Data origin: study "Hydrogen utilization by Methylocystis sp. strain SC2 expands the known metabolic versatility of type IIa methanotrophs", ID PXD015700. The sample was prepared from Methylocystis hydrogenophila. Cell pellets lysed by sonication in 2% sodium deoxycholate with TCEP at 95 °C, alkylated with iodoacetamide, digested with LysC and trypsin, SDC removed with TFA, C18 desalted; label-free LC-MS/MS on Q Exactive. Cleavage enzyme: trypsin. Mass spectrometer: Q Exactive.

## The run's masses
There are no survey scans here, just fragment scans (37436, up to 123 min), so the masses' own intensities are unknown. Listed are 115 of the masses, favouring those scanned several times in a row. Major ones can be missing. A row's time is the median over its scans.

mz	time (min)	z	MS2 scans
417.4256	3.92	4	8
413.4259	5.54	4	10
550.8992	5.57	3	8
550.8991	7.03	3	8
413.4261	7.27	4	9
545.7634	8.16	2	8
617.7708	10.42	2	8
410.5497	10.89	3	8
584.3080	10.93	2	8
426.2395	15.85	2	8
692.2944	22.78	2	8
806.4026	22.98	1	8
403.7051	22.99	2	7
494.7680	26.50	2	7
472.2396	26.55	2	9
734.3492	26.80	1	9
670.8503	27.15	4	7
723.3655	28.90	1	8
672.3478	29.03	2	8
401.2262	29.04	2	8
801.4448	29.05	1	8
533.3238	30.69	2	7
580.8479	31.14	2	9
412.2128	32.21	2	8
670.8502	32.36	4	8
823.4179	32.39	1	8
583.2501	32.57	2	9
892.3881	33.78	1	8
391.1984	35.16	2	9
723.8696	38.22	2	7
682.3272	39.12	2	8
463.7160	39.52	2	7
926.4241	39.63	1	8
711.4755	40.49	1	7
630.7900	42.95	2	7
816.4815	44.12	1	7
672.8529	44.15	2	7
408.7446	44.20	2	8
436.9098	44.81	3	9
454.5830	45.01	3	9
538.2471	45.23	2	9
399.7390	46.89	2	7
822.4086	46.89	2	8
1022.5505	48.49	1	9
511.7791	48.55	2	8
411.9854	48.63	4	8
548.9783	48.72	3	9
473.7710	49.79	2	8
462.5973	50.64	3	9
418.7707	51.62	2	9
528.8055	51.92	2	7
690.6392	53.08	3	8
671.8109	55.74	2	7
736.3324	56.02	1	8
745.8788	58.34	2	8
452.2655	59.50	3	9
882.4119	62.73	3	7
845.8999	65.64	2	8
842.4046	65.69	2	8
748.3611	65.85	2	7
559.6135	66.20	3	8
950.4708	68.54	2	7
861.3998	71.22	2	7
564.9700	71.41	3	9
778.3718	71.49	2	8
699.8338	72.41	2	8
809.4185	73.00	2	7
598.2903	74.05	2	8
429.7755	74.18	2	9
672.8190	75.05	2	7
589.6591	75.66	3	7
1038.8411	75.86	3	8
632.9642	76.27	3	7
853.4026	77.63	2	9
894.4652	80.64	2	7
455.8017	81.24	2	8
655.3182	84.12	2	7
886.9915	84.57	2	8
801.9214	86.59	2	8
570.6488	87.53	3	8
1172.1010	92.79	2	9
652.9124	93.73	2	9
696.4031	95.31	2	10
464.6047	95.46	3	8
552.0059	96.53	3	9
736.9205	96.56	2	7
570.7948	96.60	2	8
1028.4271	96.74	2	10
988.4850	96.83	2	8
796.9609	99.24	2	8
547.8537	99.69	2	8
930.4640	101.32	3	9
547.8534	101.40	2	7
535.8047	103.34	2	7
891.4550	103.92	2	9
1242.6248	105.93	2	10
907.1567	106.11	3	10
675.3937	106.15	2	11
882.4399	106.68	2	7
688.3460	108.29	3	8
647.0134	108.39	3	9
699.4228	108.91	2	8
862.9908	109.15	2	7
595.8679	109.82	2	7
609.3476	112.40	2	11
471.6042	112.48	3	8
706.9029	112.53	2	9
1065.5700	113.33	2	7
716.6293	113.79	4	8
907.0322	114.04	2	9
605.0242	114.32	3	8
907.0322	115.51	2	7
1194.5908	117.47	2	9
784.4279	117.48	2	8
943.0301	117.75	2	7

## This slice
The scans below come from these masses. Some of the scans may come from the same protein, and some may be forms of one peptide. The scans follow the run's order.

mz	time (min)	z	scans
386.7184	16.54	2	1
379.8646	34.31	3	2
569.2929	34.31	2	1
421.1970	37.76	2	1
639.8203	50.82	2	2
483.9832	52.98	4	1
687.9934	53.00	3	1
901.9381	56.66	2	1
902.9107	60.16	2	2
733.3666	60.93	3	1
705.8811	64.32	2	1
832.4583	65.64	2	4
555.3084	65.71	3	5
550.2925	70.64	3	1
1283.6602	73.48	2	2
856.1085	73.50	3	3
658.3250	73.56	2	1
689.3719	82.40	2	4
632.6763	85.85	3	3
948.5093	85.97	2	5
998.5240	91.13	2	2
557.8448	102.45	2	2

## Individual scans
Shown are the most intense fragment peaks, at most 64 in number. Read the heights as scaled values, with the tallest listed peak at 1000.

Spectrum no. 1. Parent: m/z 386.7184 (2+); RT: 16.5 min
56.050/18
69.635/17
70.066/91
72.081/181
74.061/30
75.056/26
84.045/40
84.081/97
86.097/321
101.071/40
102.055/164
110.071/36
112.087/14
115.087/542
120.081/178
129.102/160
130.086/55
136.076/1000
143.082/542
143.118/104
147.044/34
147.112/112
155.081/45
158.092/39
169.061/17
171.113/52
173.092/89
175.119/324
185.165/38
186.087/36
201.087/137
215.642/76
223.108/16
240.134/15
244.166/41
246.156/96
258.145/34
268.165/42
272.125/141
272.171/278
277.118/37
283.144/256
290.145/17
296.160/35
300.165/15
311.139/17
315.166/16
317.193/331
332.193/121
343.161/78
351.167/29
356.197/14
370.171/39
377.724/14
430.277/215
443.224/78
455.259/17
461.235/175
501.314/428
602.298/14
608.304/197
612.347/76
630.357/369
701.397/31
Assigned peaks: 175.119 is y1 | 246.156 is y2 | 317.193 is y3 | 430.277 is y4 | 215.642 is y4(2+) | 501.314 is y5 | 630.357 is y6 | 701.397 is y7 | 143.082 is b2 | 272.125 is b3 | 343.161 is b4 | 158.092 is y1-NH3 | 300.165 is y3-NH3 | 612.347 is y6-H2O | 115.087 is a2 | 315.166 is a4 | 173.092 is int AE-CO | 201.087 is int AE | 84.045 is immonium E-H2O | 86.097 is immonium L/I | 102.055 is immonium E | 112.087 is immonium R-NH3
Match: AAEAIAAR
How sure: 99%
From: Phenylalanine--tRNA ligase alpha subunit (pheS, A0ABX6EF11, Methylocystis rosea)

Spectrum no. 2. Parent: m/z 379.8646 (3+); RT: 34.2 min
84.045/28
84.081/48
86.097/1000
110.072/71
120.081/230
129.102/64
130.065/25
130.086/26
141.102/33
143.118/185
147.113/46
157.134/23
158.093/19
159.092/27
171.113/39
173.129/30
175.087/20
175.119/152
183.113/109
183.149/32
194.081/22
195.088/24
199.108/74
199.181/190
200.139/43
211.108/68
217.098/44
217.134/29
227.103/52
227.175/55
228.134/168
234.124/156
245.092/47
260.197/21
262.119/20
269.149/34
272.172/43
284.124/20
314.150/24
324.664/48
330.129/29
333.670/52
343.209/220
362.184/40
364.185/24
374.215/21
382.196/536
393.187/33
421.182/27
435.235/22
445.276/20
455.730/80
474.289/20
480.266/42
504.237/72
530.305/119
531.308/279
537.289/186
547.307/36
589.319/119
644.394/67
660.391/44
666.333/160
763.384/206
Assigned peaks: 175.119 is y1 | 343.209 is y3 | 480.266 is y4 | 537.289 is y5 | 269.149 is y5(2+) | 666.333 is y6 | 333.670 is y6(2+) | 763.384 is y7 | 382.196 is y7(2+) | 455.730 is y8(2+) | 228.134 is b2 | 158.093 is y1-NH3 | 324.664 is y6-H2O(2+) | 504.237 is y9-NH3(2+) | 211.108 is b2-NH3 | 200.139 is a2 | 195.088 is int GH | 199.108 is int PE-CO | 227.103 is int PE | 234.124 is int NF-CO | 262.119 is int NF | 284.124 is int PEG | 421.182 is int PEGH | 84.045 is immonium E-H2O | 86.097 is immonium L/I | 110.072 is immonium H | 120.081 is immonium F
Match: LNFPEGHPAR
How sure: 99%
From: Phenylalanine--tRNA ligase alpha subunit (pheS, A0ABX6EF11, Methylocystis rosea)

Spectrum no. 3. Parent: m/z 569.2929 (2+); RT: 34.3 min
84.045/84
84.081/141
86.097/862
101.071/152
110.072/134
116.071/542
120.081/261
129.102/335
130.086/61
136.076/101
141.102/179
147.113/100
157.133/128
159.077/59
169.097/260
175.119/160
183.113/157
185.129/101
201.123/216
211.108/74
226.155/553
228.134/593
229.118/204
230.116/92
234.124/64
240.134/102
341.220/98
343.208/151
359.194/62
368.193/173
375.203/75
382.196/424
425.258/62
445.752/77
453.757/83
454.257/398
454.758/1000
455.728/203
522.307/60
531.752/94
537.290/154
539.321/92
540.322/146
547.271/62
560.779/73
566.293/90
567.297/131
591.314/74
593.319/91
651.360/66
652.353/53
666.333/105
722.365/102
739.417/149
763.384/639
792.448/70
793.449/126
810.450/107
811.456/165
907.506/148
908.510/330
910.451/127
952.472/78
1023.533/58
The same neutral mass as scan 2, in a different charge state and at about the same time. Shared peaks include scan 2's b2, y1, y3, y5, y6, y7, y7(2+) and y8(2+).
Assigned peaks: 175.119 is y1 | 343.208 is y3 | 537.290 is y5 | 666.333 is y6 | 763.384 is y7 | 382.196 is y7(2+) | 910.451 is y8 | 455.728 is y8(2+) | 228.134 is b2 | 375.203 is b3 | 211.108 is b2-NH3 | 560.779 is precursor-NH3(2+) | 84.045 is immonium E-H2O | 86.097 is immonium L/I | 110.072 is immonium H | 120.081 is immonium F
Match: LNFPEGHPAR
How sure: 99%
From: Phenylalanine--tRNA ligase alpha subunit (pheS, A0ABX6EF11, Methylocystis rosea)

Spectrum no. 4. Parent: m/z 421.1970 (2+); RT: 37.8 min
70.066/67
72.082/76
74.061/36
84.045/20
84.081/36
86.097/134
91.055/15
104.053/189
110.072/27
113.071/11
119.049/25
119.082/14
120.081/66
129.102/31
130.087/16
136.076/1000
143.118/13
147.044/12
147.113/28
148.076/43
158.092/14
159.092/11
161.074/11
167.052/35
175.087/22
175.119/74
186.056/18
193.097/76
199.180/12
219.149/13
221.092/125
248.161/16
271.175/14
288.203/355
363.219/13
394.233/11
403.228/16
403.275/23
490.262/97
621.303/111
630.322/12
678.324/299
Assigned peaks: 175.119 is y1 | 288.203 is y2 | 403.228 is y3 | 490.262 is y4 | 621.303 is y5 | 678.324 is y6 | 221.092 is b2 | 158.092 is y1-NH3 | 271.175 is y2-NH3 | 193.097 is a2 | 86.097 is immonium L/I | 104.053 is immonium M | 136.076 is immonium Y
Match: YGMSDLR
How sure: 99%
From: Phenylalanine--tRNA ligase alpha subunit (pheS, A0ABX6EF11, Methylocystis rosea)

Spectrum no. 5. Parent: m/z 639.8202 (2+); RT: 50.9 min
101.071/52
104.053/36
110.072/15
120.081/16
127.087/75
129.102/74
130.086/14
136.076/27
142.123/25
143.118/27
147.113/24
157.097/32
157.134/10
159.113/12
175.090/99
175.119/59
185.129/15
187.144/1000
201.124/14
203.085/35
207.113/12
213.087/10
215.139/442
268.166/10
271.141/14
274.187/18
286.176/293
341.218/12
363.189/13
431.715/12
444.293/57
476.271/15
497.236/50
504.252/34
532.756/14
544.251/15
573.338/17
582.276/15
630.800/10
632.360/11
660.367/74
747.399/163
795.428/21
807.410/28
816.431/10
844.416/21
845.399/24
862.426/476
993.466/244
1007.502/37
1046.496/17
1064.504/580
Assigned peaks: 175.119 is y1 | 274.187 is y2 | 444.293 is y4 | 573.338 is y5 | 660.367 is y6 | 747.399 is y7 | 862.426 is y8 | 431.715 is y8(2+) | 993.466 is y9 | 497.236 is y9(2+) | 1064.504 is y10 | 532.756 is y10(2+) | 215.139 is b2 | 286.176 is b3 | 844.416 is y8-H2O | 845.399 is y8-NH3 | 1046.496 is y10-H2O | 268.166 is b3-H2O | 187.144 is a2 | 157.134 is int IA-CO | 175.090 is int AM-CO | 185.129 is int IA | 203.085 is int AM | 104.053 is immonium M
Match: TIAMDSSEGLVR
How sure: 99%
From: ATP synthase subunit beta (atpD, A0A3G8M5E6, Methylocystis rosea)

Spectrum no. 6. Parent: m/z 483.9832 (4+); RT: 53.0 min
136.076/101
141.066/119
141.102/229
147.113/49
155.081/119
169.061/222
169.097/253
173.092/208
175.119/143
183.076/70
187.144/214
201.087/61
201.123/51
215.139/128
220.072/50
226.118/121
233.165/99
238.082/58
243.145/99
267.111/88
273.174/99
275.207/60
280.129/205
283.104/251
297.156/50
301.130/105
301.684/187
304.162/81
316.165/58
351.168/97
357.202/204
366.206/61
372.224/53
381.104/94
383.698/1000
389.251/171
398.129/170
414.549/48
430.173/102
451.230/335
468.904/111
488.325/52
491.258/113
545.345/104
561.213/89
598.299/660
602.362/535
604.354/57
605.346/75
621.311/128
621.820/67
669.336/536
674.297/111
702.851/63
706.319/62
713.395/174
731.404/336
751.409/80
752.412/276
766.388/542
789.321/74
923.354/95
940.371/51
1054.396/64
Assigned peaks: 147.113 is y1 | 275.207 is y2 | 389.251 is y3 | 488.325 is y4 | 545.345 is y5 | 273.174 is y5(2+) | 602.362 is y6 | 301.684 is y6(2+) | 731.404 is y7 | 366.206 is y7(2+) | 414.549 is y11(3+) | 702.851 is y12(2+) | 468.904 is y12(3+) | 372.224 is y3-NH3 | 713.395 is y7-H2O | 357.202 is y7-H2O(2+) | 169.061 is b2-H2O | 283.104 is b3-H2O | 398.129 is b4-H2O | 430.173 is int YHE | 561.213 is int YHEM | 136.076 is immonium Y
Match: EGNDLYHEMIEGGVNKK
How sure: 99%
From: ATP synthase subunit beta (atpD, A0A3G8M5E6, Methylocystis rosea)

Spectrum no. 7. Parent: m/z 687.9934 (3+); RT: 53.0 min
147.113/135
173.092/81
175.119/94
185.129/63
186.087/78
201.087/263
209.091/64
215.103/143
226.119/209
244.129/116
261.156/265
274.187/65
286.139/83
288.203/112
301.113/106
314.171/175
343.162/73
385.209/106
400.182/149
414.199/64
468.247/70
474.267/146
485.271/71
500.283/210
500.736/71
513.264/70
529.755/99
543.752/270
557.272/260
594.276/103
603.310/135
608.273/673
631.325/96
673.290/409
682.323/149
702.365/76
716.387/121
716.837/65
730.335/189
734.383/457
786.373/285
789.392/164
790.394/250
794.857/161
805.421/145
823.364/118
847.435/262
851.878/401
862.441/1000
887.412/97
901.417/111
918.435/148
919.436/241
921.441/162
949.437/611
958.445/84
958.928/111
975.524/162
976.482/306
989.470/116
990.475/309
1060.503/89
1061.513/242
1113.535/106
Assigned peaks: 147.113 is y1 | 261.156 is y2 | 474.267 is y5 | 603.310 is y6 | 716.387 is y7 | 847.435 is y8 | 976.482 is y9 | 1113.535 is y10 | 557.272 is y10(2+) | 673.290 is b6 | 786.373 is b7 | 949.437 is b8 | 543.752 is b9(2+) | 608.273 is b10(2+) | 730.335 is b12(2+) | 794.857 is b13(2+) | 823.364 is b14(2+) | 851.878 is b15(2+) | 901.417 is b16(2+) | 244.129 is y2-NH3 | 921.441 is a8 | 682.323 is precursor-NH3(3+) | 301.113 is int EGN | 343.162 is int NDL | 400.182 is int GNDL
Match: TREGNDLYHEMIEGGVNK
How sure: 99%
From: ATP synthase subunit beta (atpD, A0A3G8M5E6, Methylocystis rosea)

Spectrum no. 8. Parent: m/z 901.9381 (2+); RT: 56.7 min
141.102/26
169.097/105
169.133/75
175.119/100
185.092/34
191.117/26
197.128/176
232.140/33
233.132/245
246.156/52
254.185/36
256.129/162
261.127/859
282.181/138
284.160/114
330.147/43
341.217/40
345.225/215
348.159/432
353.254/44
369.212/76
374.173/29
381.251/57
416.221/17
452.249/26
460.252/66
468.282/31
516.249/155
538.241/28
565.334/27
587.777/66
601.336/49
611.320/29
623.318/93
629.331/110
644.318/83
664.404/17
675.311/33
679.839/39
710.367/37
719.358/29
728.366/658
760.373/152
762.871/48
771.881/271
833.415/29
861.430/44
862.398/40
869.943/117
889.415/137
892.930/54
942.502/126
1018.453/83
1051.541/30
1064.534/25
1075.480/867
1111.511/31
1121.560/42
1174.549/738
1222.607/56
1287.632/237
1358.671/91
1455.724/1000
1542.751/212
Assigned peaks: 175.119 is y1 | 246.156 is y2 | 345.225 is y3 | 460.252 is y4 | 623.318 is y5 | 760.373 is y6 | 889.415 is y7 | 1018.453 is y8 | 1075.480 is y9 | 538.241 is y9(2+) | 1174.549 is y10 | 587.777 is y10(2+) | 1287.632 is y11 | 644.318 is y11(2+) | 1358.671 is y12 | 679.839 is y12(2+) | 1455.724 is y13 | 728.366 is y13(2+) | 1542.751 is y14 | 771.881 is y14(2+) | 261.127 is b2 | 348.159 is b3 | 516.249 is b5 | 629.331 is b6 | 719.358 is y13-H2O(2+) | 762.871 is y14-H2O(2+) | 197.128 is b2-CH4SO | 284.160 is b3-CH4SO | 330.147 is b3-H2O | 452.249 is b5-CH4SO | 565.334 is b6-CH4SO | 611.320 is b6-H2O | 664.404 is b7-CH4SO | 233.132 is a2 | 601.336 is a6 | 869.943 is precursor-CH4SO(2+) | 892.930 is precursor-H2O(2+) | 141.102 is int PA-CO | 169.097 is int PA | 185.092 is int SP | 256.129 is int SPA | 282.181 is int PAI | 341.217 is int AIVG | 369.212 is int LSPA | 381.251 is int PAIV
Match: M(+15.99)LSPAIVGEEHYDVAR
How sure: 99%
From: ATP synthase subunit beta (atpD, A0A3G8M5E6, Methylocystis rosea)

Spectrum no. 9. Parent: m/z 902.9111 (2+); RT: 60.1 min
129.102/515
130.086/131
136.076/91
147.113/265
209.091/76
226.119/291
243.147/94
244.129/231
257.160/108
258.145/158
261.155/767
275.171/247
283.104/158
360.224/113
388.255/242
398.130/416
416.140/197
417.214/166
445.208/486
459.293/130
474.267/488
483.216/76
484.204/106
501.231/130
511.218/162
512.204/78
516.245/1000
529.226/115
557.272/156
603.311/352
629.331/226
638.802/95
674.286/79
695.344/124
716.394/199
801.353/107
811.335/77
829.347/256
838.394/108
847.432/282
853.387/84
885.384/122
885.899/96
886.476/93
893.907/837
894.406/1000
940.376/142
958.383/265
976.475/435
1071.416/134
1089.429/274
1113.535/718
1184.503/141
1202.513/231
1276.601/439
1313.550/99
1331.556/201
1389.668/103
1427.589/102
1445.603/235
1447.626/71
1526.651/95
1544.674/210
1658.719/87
Against scan 6, the neutral mass is about 128.10 Da lighter. Shared peaks include that scan's y1. Moved by the same mass, divided by the ion's charge: scan 6's y3 to 261.155 (y2 here), y4 to 360.224 (y3 here), y6 to 474.267 (y5 here), y7 to 603.311 (y6 here), y12(2+) to 638.802 (y11(2+) here).
Assigned peaks: 147.113 is y1 | 261.155 is y2 | 360.224 is y3 | 474.267 is y5 | 603.311 is y6 | 716.394 is y7 | 847.432 is y8 | 976.475 is y9 | 1113.535 is y10 | 557.272 is y10(2+) | 1276.601 is y11 | 638.802 is y11(2+) | 695.344 is y12(2+) | 838.394 is y15(2+) | 416.140 is b4 | 529.226 is b5 | 829.347 is b7 | 958.383 is b8 | 1089.429 is b9 | 1202.513 is b10 | 1331.556 is b11 | 1445.603 is b13 | 1544.674 is b14 | 1658.719 is b15 | 129.102 is y1-H2O | 130.086 is y1-NH3 | 244.129 is y2-NH3 | 283.104 is b3-H2O | 398.130 is b4-H2O | 511.218 is b5-H2O | 512.204 is b5-NH3 | 811.335 is b7-H2O | 940.376 is b8-H2O | 1071.416 is b9-H2O | 1184.503 is b10-H2O | 1313.550 is b11-H2O | 1427.589 is b13-H2O | 1526.651 is b14-H2O | 501.231 is a5 | 801.353 is a7 | 893.907 is precursor-H2O(2+) | 894.406 is precursor-NH3(2+) | 136.076 is immonium Y
Match: EGNDLYHEMIEGGVNK
How sure: 99%
From: ATP synthase subunit beta (atpD, A0A3G8M5E6, Methylocystis rosea)

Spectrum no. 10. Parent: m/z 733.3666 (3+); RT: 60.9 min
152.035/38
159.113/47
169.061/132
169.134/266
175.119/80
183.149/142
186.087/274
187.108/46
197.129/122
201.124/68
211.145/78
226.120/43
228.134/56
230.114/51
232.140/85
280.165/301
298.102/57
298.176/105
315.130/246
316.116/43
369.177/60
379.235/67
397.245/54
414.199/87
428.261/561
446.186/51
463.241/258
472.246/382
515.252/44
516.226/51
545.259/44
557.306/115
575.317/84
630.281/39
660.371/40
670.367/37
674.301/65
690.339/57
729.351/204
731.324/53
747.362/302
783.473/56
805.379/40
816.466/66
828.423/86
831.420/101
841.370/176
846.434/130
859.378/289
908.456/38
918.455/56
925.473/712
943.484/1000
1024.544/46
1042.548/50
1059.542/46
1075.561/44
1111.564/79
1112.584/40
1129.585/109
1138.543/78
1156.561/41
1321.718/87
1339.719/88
Assigned peaks: 175.119 is y1 | 232.140 is y2 | 575.317 is y5 | 690.339 is y6 | 747.362 is y7 | 846.434 is y8 | 943.484 is y9 | 472.246 is y9(2+) | 1042.548 is y10 | 1129.585 is y11 | 1339.719 is y13 | 670.367 is y13(2+) | 186.087 is b2 | 315.130 is b3 | 414.199 is b4 | 515.252 is b5 | 630.281 is b6 | 731.324 is b7 | 859.378 is b9 | 1156.561 is b12 | 428.261 is y4-H2O | 557.306 is y5-H2O | 729.351 is y7-H2O | 828.423 is y8-H2O | 925.473 is y9-H2O | 463.241 is y9-H2O(2+) | 1024.544 is y10-H2O | 1111.564 is y11-H2O | 1321.718 is y13-H2O | 169.061 is b2-NH3 | 298.102 is b3-NH3 | 841.370 is b9-H2O | 1138.543 is b12-H2O | 159.113 is int SV-CO | 169.134 is int VP-CO | 183.149 is int PI-CO | 187.108 is int SV | 197.129 is int VP | 201.124 is int VT | 211.145 is int PI | 226.120 is int GAP | 230.114 is int TGA | 280.165 is int PIS-H2O | 298.176 is int PIS | 369.177 is int PVGD | 397.245 is int PISV
Match: GQEVTDTGAPISVPVGDETLGR
How sure: 99%
From: ATP synthase subunit beta (atpD, A0A3G8M5E6, Methylocystis rosea)

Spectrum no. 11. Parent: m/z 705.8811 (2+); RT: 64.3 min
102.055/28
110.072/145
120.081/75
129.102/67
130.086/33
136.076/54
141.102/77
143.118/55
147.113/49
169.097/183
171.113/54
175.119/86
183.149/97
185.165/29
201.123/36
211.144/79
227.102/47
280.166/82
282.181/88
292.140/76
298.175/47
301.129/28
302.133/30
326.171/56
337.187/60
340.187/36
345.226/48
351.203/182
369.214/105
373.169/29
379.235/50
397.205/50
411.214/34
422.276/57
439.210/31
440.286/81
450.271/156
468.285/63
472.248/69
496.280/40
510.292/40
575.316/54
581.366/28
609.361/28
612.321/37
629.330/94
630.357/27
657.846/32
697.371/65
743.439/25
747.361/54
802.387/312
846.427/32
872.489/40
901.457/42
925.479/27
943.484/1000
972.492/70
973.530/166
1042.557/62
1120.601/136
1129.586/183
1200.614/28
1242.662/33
Against scan 10, this peptide measures about 787.33 Da lighter. The peaks in common include that scan's y1, y5, y7, y8, y9, y9(2+), y10 and y11.
Assigned peaks: 175.119 is y1 | 345.226 is y3 | 575.316 is y5 | 747.361 is y7 | 846.427 is y8 | 943.484 is y9 | 472.248 is y9(2+) | 1042.557 is y10 | 1129.586 is y11 | 1242.662 is y12 | 169.097 is b2 | 282.181 is b3 | 369.214 is b4 | 468.285 is b5 | 925.479 is y9-H2O | 351.203 is b4-H2O | 450.271 is b5-H2O | 141.102 is a2 | 440.286 is a5 | 697.371 is precursor-NH3(2+) | 143.118 is int LG-CO | 171.113 is int LG | 183.149 is int PI-CO | 201.123 is int IS | 211.144 is int PI | 280.166 is int PIS-H2O | 298.175 is int PIS | 102.055 is immonium E
Match: APISVPVGDETLGR
How sure: 99%
From: ATP synthase subunit beta (atpD, A0A3G8M5E6, Methylocystis rosea)

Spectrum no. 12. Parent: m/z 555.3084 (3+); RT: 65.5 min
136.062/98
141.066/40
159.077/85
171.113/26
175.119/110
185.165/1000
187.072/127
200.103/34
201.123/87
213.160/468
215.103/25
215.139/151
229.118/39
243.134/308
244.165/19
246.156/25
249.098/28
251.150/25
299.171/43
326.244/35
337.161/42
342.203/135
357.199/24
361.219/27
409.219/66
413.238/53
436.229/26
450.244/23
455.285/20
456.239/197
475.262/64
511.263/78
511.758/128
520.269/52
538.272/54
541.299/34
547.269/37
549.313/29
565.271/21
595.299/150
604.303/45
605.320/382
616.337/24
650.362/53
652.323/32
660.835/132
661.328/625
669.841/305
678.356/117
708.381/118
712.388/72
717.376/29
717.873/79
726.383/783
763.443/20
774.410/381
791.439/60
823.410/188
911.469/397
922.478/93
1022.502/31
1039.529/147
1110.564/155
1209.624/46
Assigned peaks: 175.119 is y1 | 361.219 is y3 | 475.262 is y4 | 604.303 is y5 | 661.328 is y6 | 774.410 is y7 | 911.469 is y8 | 456.239 is y8(2+) | 1039.529 is y9 | 520.269 is y9(2+) | 1110.564 is y10 | 1209.624 is y11 | 605.320 is y11(2+) | 669.841 is y12(2+) | 726.383 is y13(2+) | 213.160 is b2 | 326.244 is b3 | 455.285 is b4 | 1022.502 is y9-NH3 | 511.263 is y9-H2O(2+) | 511.758 is y9-NH3(2+) | 547.269 is y10-NH3(2+) | 660.835 is y12-H2O(2+) | 717.376 is y13-H2O(2+) | 717.873 is y13-NH3(2+) | 185.165 is a2 | 159.077 is int GE-CO | 171.113 is int VA | 187.072 is int GE | 200.103 is int AQ | 201.123 is int EV-CO | 215.139 is int LE-CO | 229.118 is int EV | 243.134 is int LE | 251.150 is int HL | 299.171 is int VAQ | 337.161 is int AQH | 342.203 is int VLE | 413.238 is int LEVA | 436.229 is int VAQH | 450.244 is int AQHL
Match: LVLEVAQHLGENSVR
How sure: 99%
From: ATP synthase subunit beta (atpD, A0A3G8M5E6, Methylocystis rosea)

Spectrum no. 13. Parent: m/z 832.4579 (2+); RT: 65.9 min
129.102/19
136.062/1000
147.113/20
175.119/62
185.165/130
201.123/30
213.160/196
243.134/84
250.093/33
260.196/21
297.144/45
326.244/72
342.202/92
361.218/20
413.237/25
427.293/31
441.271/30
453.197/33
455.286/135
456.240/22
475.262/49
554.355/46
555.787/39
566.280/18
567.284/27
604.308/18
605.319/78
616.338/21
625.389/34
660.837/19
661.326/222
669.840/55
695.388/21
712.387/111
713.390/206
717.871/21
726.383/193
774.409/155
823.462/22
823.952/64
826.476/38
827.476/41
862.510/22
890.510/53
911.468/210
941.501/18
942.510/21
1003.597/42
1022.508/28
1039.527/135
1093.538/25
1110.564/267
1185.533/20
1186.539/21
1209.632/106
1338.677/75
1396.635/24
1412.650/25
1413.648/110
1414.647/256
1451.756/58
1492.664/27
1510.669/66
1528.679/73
The same neutral mass as scan 12, at another charge and at about the same time. Recurring here: that scan's y8, y8(2+), y9, y10, y11, y11(2+), y12(2+) and y13(2+).
Assigned peaks: 175.119 is y1 | 361.218 is y3 | 475.262 is y4 | 604.308 is y5 | 661.326 is y6 | 774.409 is y7 | 911.468 is y8 | 456.240 is y8(2+) | 1039.527 is y9 | 1110.564 is y10 | 555.787 is y10(2+) | 1209.632 is y11 | 605.319 is y11(2+) | 1338.677 is y12 | 669.840 is y12(2+) | 1451.756 is y13 | 726.383 is y13(2+) | 213.160 is b2 | 326.244 is b3 | 455.286 is b4 | 554.355 is b5 | 625.389 is b6 | 890.510 is b8 | 1003.597 is b9 | 1022.508 is y9-NH3 | 1093.538 is y10-NH3 | 660.837 is y12-H2O(2+) | 717.871 is y13-NH3(2+) | 185.165 is a2 | 427.293 is a4 | 862.510 is a8 | 823.952 is precursor-NH3(2+) | 243.134 is int LE | 342.202 is int VLE | 413.237 is int LEVA | 441.271 is int VLEV
Match: LVLEVAQHLGENSVR
How sure: 99%
From: ATP synthase subunit beta (atpD, A0A3G8M5E6, Methylocystis rosea)

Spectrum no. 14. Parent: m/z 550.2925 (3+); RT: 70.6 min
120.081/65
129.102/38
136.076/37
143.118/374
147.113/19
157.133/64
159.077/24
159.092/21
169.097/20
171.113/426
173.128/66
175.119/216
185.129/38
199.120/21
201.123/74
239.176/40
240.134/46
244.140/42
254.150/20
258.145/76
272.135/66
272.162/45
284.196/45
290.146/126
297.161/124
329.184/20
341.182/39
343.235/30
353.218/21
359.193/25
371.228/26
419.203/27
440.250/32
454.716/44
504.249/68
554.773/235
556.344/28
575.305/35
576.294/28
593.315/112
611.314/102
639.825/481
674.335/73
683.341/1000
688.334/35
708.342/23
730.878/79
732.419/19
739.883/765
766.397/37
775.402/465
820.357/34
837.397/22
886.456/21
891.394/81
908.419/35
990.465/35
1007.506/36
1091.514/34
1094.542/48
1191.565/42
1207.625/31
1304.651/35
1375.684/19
Assigned peaks: 175.119 is y1 | 290.146 is y2 | 593.315 is y4 | 297.161 is y4(2+) | 708.342 is y5 | 908.419 is y7 | 454.716 is y7(2+) | 504.249 is y8(2+) | 554.773 is y9(2+) | 611.314 is y10(2+) | 639.825 is y11(2+) | 683.341 is y12(2+) | 739.883 is y13(2+) | 775.402 is y14(2+) | 171.113 is b2 | 284.196 is b3 | 371.228 is b4 | 272.135 is y2-H2O | 575.305 is y4-H2O | 576.294 is y4-NH3 | 820.357 is y6-NH3 | 891.394 is y7-NH3 | 990.465 is y8-NH3 | 1091.514 is y9-NH3 | 674.335 is y12-H2O(2+) | 730.878 is y13-H2O(2+) | 766.397 is y14-H2O(2+) | 353.218 is b4-H2O | 143.118 is a2 | 343.235 is a4 | 157.133 is int AL-CO | 173.128 is int LS-CO | 185.129 is int AL | 201.123 is int LS | 240.134 is int LSG-H2O | 254.150 is int ALS-H2O | 258.145 is int LSG | 272.162 is int ALS | 329.184 is int ALSG | 359.193 is int SGLT | 419.203 is int DFR | 120.081 is immonium F
Match: VALSGLTVAEDFRDR
How sure: 99%
From: ATP synthase subunit beta (atpD, A0A3G8M5E6, Methylocystis rosea)

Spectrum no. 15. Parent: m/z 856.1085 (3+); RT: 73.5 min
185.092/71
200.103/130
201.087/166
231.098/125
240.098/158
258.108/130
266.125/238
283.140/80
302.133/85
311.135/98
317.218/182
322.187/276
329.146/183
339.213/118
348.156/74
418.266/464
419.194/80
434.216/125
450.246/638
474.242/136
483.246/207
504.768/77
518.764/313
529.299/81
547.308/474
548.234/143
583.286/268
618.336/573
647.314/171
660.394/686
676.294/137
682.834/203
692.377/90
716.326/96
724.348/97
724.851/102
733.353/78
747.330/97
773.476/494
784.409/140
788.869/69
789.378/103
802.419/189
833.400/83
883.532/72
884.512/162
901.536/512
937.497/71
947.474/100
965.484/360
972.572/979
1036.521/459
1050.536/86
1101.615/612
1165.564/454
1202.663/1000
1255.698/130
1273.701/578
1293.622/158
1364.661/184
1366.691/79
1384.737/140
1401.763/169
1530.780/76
Assigned peaks: 317.218 is y3 | 418.266 is y4 | 660.394 is y6 | 773.476 is y7 | 901.536 is y8 | 972.572 is y9 | 1101.615 is y10 | 1202.663 is y11 | 1273.701 is y12 | 1401.763 is y13 | 322.187 is b3 | 450.246 is b4 | 618.336 is b6 | 802.419 is b8 | 965.484 is b9 | 483.246 is b9(2+) | 1036.521 is b10 | 518.764 is b10(2+) | 1165.564 is b11 | 583.286 is b11(2+) | 1293.622 is b12 | 647.314 is b12(2+) | 1364.661 is b13 | 682.834 is b13(2+) | 733.353 is b14(2+) | 833.400 is b16(2+) | 883.532 is y8-H2O | 884.512 is y8-NH3 | 1255.698 is y12-H2O | 1384.737 is y13-NH3 | 692.377 is y13-H2O(2+) | 1050.536 is y20-NH3(2+) | 784.409 is b8-H2O | 947.474 is b9-H2O | 474.242 is b9-H2O(2+) | 724.348 is b14-H2O(2+) | 724.851 is b14-NH3(2+) | 788.869 is b15-H2O(2+) | 185.092 is int PS | 200.103 is int QA | 201.087 is int AE | 231.098 is int TE | 240.098 is int EQ-H2O | 258.108 is int EQ | 266.125 is int HQ | 302.133 is int ATE | 311.135 is int AEQ-H2O | 329.146 is int AEQ | 348.156 is int PSY | 419.194 is int APSY | 434.216 is int HQPA | 548.234 is int PSYAE | 676.294 is int PSYAEQ | 789.378 is b15-H2O(2+)+i
Match: AIHQPAPSYAEQATEAQILETGIK
How sure: 99%
From: ATP synthase subunit beta (atpD, A0A3G8M5E6, Methylocystis rosea)

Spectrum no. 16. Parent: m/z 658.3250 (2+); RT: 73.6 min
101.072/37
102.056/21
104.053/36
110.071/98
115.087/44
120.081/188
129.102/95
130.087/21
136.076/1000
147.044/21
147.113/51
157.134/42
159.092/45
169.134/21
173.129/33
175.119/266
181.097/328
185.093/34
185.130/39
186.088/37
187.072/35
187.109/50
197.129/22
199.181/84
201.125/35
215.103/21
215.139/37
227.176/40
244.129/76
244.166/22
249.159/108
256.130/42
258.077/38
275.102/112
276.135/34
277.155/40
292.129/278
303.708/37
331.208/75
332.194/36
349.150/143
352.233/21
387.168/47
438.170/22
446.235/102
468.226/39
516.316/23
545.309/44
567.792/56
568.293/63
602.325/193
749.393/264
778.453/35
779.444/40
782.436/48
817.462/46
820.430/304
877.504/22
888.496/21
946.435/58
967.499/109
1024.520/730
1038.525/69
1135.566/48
Assigned peaks: 175.119 is y1 | 446.235 is y4 | 545.309 is y5 | 602.325 is y6 | 749.393 is y7 | 820.430 is y8 | 967.499 is y9 | 1024.520 is y10 | 292.129 is b2 | 349.150 is b3 | 567.792 is y11-H2O(2+) | 275.102 is b2-NH3 | 186.088 is int QG | 187.109 is int VD-CO | 215.103 is int VD | 276.135 is int GFA | 101.072 is immonium Q | 120.081 is immonium F | 136.076 is immonium Y | 568.293 is y11-H2O(2+)+i
Match: YQGFAFGVGVDR
How sure: 99%
From: Phenylalanine--tRNA ligase alpha subunit (pheS, A0ABX6EF11, Methylocystis rosea)

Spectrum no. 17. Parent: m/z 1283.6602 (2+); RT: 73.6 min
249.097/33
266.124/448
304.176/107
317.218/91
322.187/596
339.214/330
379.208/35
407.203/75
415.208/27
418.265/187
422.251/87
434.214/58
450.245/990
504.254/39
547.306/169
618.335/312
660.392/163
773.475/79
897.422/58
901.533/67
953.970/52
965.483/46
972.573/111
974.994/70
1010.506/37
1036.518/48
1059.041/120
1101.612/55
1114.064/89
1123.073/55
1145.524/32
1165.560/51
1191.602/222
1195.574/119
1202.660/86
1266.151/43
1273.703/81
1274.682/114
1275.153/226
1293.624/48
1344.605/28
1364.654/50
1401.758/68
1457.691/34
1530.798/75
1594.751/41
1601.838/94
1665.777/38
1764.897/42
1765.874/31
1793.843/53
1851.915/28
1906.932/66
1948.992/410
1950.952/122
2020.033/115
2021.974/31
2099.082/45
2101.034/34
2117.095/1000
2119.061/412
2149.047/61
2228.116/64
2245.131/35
Same neutral mass as scan 15, at another charge and at about the same time. The peaks in common include that scan's y6, y7, y8, y9, y10, y11, y12 and y13.
Assigned peaks: 317.218 is y3 | 418.265 is y4 | 660.392 is y6 | 773.475 is y7 | 901.533 is y8 | 972.573 is y9 | 1101.612 is y10 | 1202.660 is y11 | 1273.703 is y12 | 1401.758 is y13 | 1530.798 is y14 | 1601.838 is y15 | 1764.897 is y16 | 1851.915 is y17 | 1948.992 is y18 | 974.994 is y18(2+) | 1059.041 is y20(2+) | 2245.131 is y21 | 1123.073 is y21(2+) | 1191.602 is y22(2+) | 322.187 is b3 | 450.245 is b4 | 618.335 is b6 | 965.483 is b9 | 1036.518 is b10 | 1165.560 is b11 | 1293.624 is b12 | 1364.654 is b13 | 1594.751 is b15 | 1665.777 is b16 | 1793.843 is b17 | 897.422 is b17(2+) | 1906.932 is b18 | 953.970 is b18(2+) | 1010.506 is b19(2+) | 2149.047 is b20 | 2099.082 is y20-H2O | 2228.116 is y21-NH3 | 1114.064 is y21-H2O(2+) | 304.176 is b3-H2O | 422.251 is a4 | 1275.153 is precursor-NH3(2+) | 266.124 is int HQ | 379.208 is int IHQ | 434.214 is int HQPA
Match: AIHQPAPSYAEQATEAQILETGIK
How sure: 99%
From: ATP synthase subunit beta (atpD, A0A3G8M5E6, Methylocystis rosea)

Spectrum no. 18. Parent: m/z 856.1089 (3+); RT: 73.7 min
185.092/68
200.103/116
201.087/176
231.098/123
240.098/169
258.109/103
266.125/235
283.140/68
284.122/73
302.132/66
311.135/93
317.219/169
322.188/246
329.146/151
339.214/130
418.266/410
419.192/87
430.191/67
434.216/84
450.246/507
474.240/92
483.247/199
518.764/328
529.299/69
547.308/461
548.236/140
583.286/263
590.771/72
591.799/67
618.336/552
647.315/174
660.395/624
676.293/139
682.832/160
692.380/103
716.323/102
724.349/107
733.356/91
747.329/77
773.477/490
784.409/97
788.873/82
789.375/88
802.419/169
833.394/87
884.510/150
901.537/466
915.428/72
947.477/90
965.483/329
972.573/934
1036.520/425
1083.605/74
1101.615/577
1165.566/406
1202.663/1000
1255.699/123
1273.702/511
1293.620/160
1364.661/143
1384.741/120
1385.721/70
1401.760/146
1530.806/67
Same neutral mass as scan 17, in a different charge state and at about the same time. The peaks in common include scan 17's y7, y8, y9, y10, y11, y12, y13 and y14.
Assigned peaks: 317.219 is y3 | 418.266 is y4 | 660.395 is y6 | 773.477 is y7 | 901.537 is y8 | 972.573 is y9 | 1101.615 is y10 | 1202.663 is y11 | 1273.702 is y12 | 1401.760 is y13 | 1530.806 is y14 | 322.188 is b3 | 450.246 is b4 | 618.336 is b6 | 802.419 is b8 | 965.483 is b9 | 483.247 is b9(2+) | 1036.520 is b10 | 518.764 is b10(2+) | 1165.566 is b11 | 583.286 is b11(2+) | 1293.620 is b12 | 647.315 is b12(2+) | 1364.661 is b13 | 682.832 is b13(2+) | 733.356 is b14(2+) | 833.394 is b16(2+) | 529.299 is y5-H2O | 884.510 is y8-NH3 | 1083.605 is y10-H2O | 1255.699 is y12-H2O | 1384.741 is y13-NH3 | 692.380 is y13-H2O(2+) | 784.409 is b8-H2O | 947.477 is b9-H2O | 474.240 is b9-H2O(2+) | 724.349 is b14-H2O(2+) | 788.873 is b15-H2O(2+) | 185.092 is int PS | 200.103 is int QA | 201.087 is int AE | 231.098 is int TE | 240.098 is int EQ-H2O | 258.109 is int EQ | 266.125 is int HQ | 284.122 is int ATE-H2O | 302.132 is int ATE | 311.135 is int AEQ-H2O | 329.146 is int AEQ | 419.192 is int APSY | 430.191 is int EQAT | 434.216 is int HQPA | 548.236 is int PSYAE | 676.293 is int PSYAEQ | 789.375 is b15-H2O(2+)+i
Match: AIHQPAPSYAEQATEAQILETGIK
How sure: 99%
From: ATP synthase subunit beta (atpD, A0A3G8M5E6, Methylocystis rosea)

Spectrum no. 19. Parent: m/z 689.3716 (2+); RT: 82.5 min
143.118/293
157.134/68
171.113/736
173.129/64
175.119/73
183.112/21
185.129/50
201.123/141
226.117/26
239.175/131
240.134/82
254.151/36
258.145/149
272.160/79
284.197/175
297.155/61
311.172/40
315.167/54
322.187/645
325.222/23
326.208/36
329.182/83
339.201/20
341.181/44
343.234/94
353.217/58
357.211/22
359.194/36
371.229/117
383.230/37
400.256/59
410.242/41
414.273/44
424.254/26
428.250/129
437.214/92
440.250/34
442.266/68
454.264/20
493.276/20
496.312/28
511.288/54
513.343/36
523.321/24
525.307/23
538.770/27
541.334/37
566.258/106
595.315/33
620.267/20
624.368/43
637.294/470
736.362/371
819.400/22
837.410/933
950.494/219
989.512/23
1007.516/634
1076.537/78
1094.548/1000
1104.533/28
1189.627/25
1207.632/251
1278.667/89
Against scan 14, this peptide measures about 271.13 Da lighter. Recurring here: that scan's b2, b3, b4 and y1. Shifted by that mass: scan 14's y4 to 322.187 (y2 here), y5 to 437.214 (y3 here), y7 to 637.294 (y5 here).
Assigned peaks: 175.119 is y1 | 322.187 is y2 | 437.214 is y3 | 566.258 is y4 | 637.294 is y5 | 736.362 is y6 | 837.410 is y7 | 950.494 is y8 | 1007.516 is y9 | 1094.548 is y10 | 1207.632 is y11 | 1278.667 is y12 | 171.113 is b2 | 284.197 is b3 | 371.229 is b4 | 428.250 is b5 | 541.334 is b6 | 620.267 is y5-NH3 | 819.400 is y7-H2O | 989.512 is y9-H2O | 1076.537 is y10-H2O | 538.770 is y10-H2O(2+) | 1189.627 is y11-H2O | 595.315 is y11-H2O(2+) | 353.217 is b4-H2O | 410.242 is b5-H2O | 523.321 is b6-H2O | 624.368 is b7-H2O | 143.118 is a2 | 343.234 is a4 | 400.256 is a5 | 513.343 is a6 | 157.134 is int AL-CO | 173.129 is int LS-CO | 183.112 is int LS-H2O | 185.129 is int AL | 201.123 is int LS | 240.134 is int LSG-H2O | 254.151 is int ALS-H2O | 258.145 is int LSG | 272.160 is int ALS | 329.182 is int ALSG | 359.194 is int SGLT
Match: VALSGLTVAEDFR
How sure: 99%
From: ATP synthase subunit beta (atpD, A0A3G8M5E6, Methylocystis rosea)

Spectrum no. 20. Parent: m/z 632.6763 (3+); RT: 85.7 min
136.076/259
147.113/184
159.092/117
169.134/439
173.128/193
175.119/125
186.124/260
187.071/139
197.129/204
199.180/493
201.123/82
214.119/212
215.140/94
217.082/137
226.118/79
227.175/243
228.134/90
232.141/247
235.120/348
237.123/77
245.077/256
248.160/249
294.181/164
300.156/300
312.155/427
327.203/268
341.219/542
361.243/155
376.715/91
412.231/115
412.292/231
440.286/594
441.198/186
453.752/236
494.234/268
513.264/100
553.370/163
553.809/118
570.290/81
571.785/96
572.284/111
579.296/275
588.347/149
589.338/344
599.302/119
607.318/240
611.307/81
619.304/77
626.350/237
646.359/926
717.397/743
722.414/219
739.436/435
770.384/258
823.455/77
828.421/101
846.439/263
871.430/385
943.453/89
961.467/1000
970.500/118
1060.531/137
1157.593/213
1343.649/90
Assigned peaks: 147.113 is y1 | 248.160 is y2 | 361.243 is y3 | 589.338 is y5 | 646.359 is y6 | 717.397 is y7 | 846.439 is y8 | 961.467 is y9 | 1060.531 is y10 | 1157.593 is y11 | 579.296 is y11(2+) | 1343.649 is y13 | 227.175 is b2 | 341.219 is b3 | 440.286 is b4 | 553.370 is b5 | 739.436 is b7 | 828.421 is y8-H2O | 943.453 is y9-H2O | 570.290 is y11-H2O(2+) | 722.414 is b7-NH3 | 199.180 is a2 | 412.292 is a4 | 169.134 is int PV-CO | 186.124 is int NV-CO | 187.071 is int GE | 197.129 is int PV | 214.119 is int NV | 215.140 is int LT | 217.082 is int DE-CO | 226.118 is int AGP | 228.134 is int IN | 245.077 is int DE | 300.156 is int IGE | 312.155 is int PVD | 327.203 is int INV | 441.198 is int EPVD
Match: IINVIGEPVDEAGPMLTK
How sure: 99%
From: ATP synthase subunit beta (atpD, A0A3G8M5E6, Methylocystis rosea)

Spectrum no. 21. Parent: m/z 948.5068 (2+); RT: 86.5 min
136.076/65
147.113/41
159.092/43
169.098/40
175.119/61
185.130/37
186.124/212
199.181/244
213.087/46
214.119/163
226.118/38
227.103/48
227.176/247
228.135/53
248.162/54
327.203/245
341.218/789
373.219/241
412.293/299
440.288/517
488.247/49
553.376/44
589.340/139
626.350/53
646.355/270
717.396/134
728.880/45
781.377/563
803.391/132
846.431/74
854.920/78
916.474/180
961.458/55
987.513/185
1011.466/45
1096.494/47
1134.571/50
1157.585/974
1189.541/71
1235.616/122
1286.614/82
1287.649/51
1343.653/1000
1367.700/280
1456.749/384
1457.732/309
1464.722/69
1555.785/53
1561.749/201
The same neutral mass as scan 20, in a different charge state. Recurring here: scan 20's y2, y5, y6, y7, y8, y9, y11 and y13.
Assigned peaks: 147.113 is y1 | 248.162 is y2 | 589.340 is y5 | 646.355 is y6 | 717.396 is y7 | 846.431 is y8 | 961.458 is y9 | 1157.585 is y11 | 1286.614 is y12 | 1343.653 is y13 | 1456.749 is y14 | 728.880 is y14(2+) | 1555.785 is y15 | 227.176 is b2 | 341.218 is b3 | 440.288 is b4 | 553.376 is b5 | 199.181 is a2 | 412.293 is a4 | 186.124 is int NV-CO | 214.119 is int NV | 226.118 is int AGP | 227.103 is int EP | 228.135 is int IN | 327.203 is int INV
Match: IINVIGEPVDEAGPMLTK
How sure: 99%
From: ATP synthase subunit beta (atpD, A0A3G8M5E6, Methylocystis rosea)

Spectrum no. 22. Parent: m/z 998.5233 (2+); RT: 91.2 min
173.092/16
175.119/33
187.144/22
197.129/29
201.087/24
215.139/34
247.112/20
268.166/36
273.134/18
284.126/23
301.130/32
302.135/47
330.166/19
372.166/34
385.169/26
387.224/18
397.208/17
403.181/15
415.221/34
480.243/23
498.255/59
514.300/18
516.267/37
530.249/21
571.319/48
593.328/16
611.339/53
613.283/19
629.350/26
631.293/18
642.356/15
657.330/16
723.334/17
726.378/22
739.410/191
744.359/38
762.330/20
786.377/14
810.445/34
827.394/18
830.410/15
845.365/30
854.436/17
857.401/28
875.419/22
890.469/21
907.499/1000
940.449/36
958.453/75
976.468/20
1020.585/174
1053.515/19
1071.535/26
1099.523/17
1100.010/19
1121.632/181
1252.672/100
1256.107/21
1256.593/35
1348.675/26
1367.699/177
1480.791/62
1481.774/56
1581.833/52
Assigned peaks: 175.119 is y1 | 514.300 is y4 | 571.319 is y5 | 642.356 is y6 | 739.410 is y7 | 810.445 is y8 | 907.499 is y9 | 1020.585 is y10 | 1121.632 is y11 | 1252.672 is y12 | 1367.699 is y13 | 1480.791 is y14 | 1581.833 is y15 | 215.139 is b2 | 415.221 is b4 | 516.267 is b5 | 629.350 is b6 | 875.419 is b8 | 976.468 is b9 | 890.469 is y9-NH3 | 197.129 is b2-H2O | 268.166 is b3-H2O | 397.208 is b4-H2O | 498.255 is b5-H2O | 611.339 is b6-H2O | 857.401 is b8-H2O | 958.453 is b9-H2O | 1071.535 is b10-H2O | 187.144 is a2 | 387.224 is a4 | 173.092 is int TA | 201.087 is int AE | 284.126 is int TAE-H2O | 302.135 is int TAE | 330.166 is int TLD | 403.181 is int TAET
Match: LTAETLDMTLPAPAGPLER
How sure: 99%
From: Phenylalanine--tRNA ligase alpha subunit (pheS, A0ABX6EF11, Methylocystis rosea)

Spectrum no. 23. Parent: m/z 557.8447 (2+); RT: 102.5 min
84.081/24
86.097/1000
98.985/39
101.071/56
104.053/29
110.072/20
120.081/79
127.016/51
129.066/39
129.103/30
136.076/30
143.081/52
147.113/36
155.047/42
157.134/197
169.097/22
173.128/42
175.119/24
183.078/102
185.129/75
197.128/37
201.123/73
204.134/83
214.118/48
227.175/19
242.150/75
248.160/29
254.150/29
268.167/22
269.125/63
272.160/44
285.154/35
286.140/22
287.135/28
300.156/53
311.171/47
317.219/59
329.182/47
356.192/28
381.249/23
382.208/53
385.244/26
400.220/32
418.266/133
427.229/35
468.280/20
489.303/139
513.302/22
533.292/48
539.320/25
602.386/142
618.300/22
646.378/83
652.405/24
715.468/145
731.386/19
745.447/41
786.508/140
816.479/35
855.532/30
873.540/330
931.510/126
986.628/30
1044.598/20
Assigned peaks: 147.113 is y1 | 204.134 is y2 | 317.219 is y3 | 418.266 is y4 | 489.303 is y5 | 602.386 is y6 | 715.468 is y7 | 786.508 is y8 | 873.540 is y9 | 986.628 is y10 | 129.066 is b2 | 242.150 is b3 | 329.182 is b4 | 400.220 is b5 | 513.302 is b6 | 129.103 is y1-H2O | 385.244 is y8-NH3(2+) | 855.532 is y9-H2O | 311.171 is b4-H2O | 382.208 is b5-H2O | 101.071 is a2 | 157.134 is int AI-CO | 173.128 is int IS-CO | 185.129 is int AI | 201.123 is int IS | 227.175 is int LL | 254.150 is int AIS-H2O | 272.160 is int AIS | 84.081 is immonium K-NH3 | 86.097 is immonium L/I
Match: GAISALLATLGK
How sure: 99%
From: Phenylalanine--tRNA ligase alpha subunit (pheS, A0ABX6EF11, Methylocystis rosea)

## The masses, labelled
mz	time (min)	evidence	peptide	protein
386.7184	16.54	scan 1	AAEAIAAR	pheS
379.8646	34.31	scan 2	LNFPEGHPAR	pheS
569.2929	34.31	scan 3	LNFPEGHPAR	pheS
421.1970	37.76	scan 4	YGMSDLR	pheS
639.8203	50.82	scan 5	TIAMDSSEGLVR	atpD
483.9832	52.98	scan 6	EGNDLYHEMIEGGVNKK	atpD
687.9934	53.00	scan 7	TREGNDLYHEMIEGGVNK	atpD
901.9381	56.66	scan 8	M(+15.99)LSPAIVGEEHYDVAR	atpD
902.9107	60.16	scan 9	EGNDLYHEMIEGGVNK	atpD
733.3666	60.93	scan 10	GQEVTDTGAPISVPVGDETLGR	atpD
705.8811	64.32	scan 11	APISVPVGDETLGR	atpD
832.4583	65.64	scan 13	LVLEVAQHLGENSVR	atpD
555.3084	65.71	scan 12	LVLEVAQHLGENSVR	atpD
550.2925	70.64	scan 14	VALSGLTVAEDFRDR	atpD
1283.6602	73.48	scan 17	AIHQPAPSYAEQATEAQILETGIK	atpD
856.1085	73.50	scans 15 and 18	AIHQPAPSYAEQATEAQILETGIK	atpD
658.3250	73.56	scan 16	YQGFAFGVGVDR	pheS
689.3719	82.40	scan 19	VALSGLTVAEDFR	atpD
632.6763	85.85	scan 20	IINVIGEPVDEAGPMLTK	atpD
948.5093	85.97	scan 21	IINVIGEPVDEAGPMLTK	atpD
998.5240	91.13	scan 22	LTAETLDMTLPAPAGPLER	pheS
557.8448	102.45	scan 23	GAISALLATLGK	pheS

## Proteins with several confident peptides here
- Scans 1, 2, 3, 4, 16, 22 and 23: 6 peptides of Phenylalanine--tRNA ligase alpha subunit (pheS, A0ABX6EF11, Methylocystis rosea). These scans cover residues 36-47, 67-74, 87-105, 145-154, 307-318 and 324-330 of its 359 residues.
- Scans 5, 6, 7, 8, 9, 10, 11, 12, 13, 14, 15, 17, 18, 19, 20 and 21: 12 peptides of ATP synthase subunit beta (atpD, A0A3G8M5E6, Methylocystis rosea). These scans cover residues 42-108, 112-135, 187-205, 230-244 and 354-369 of its 475 residues.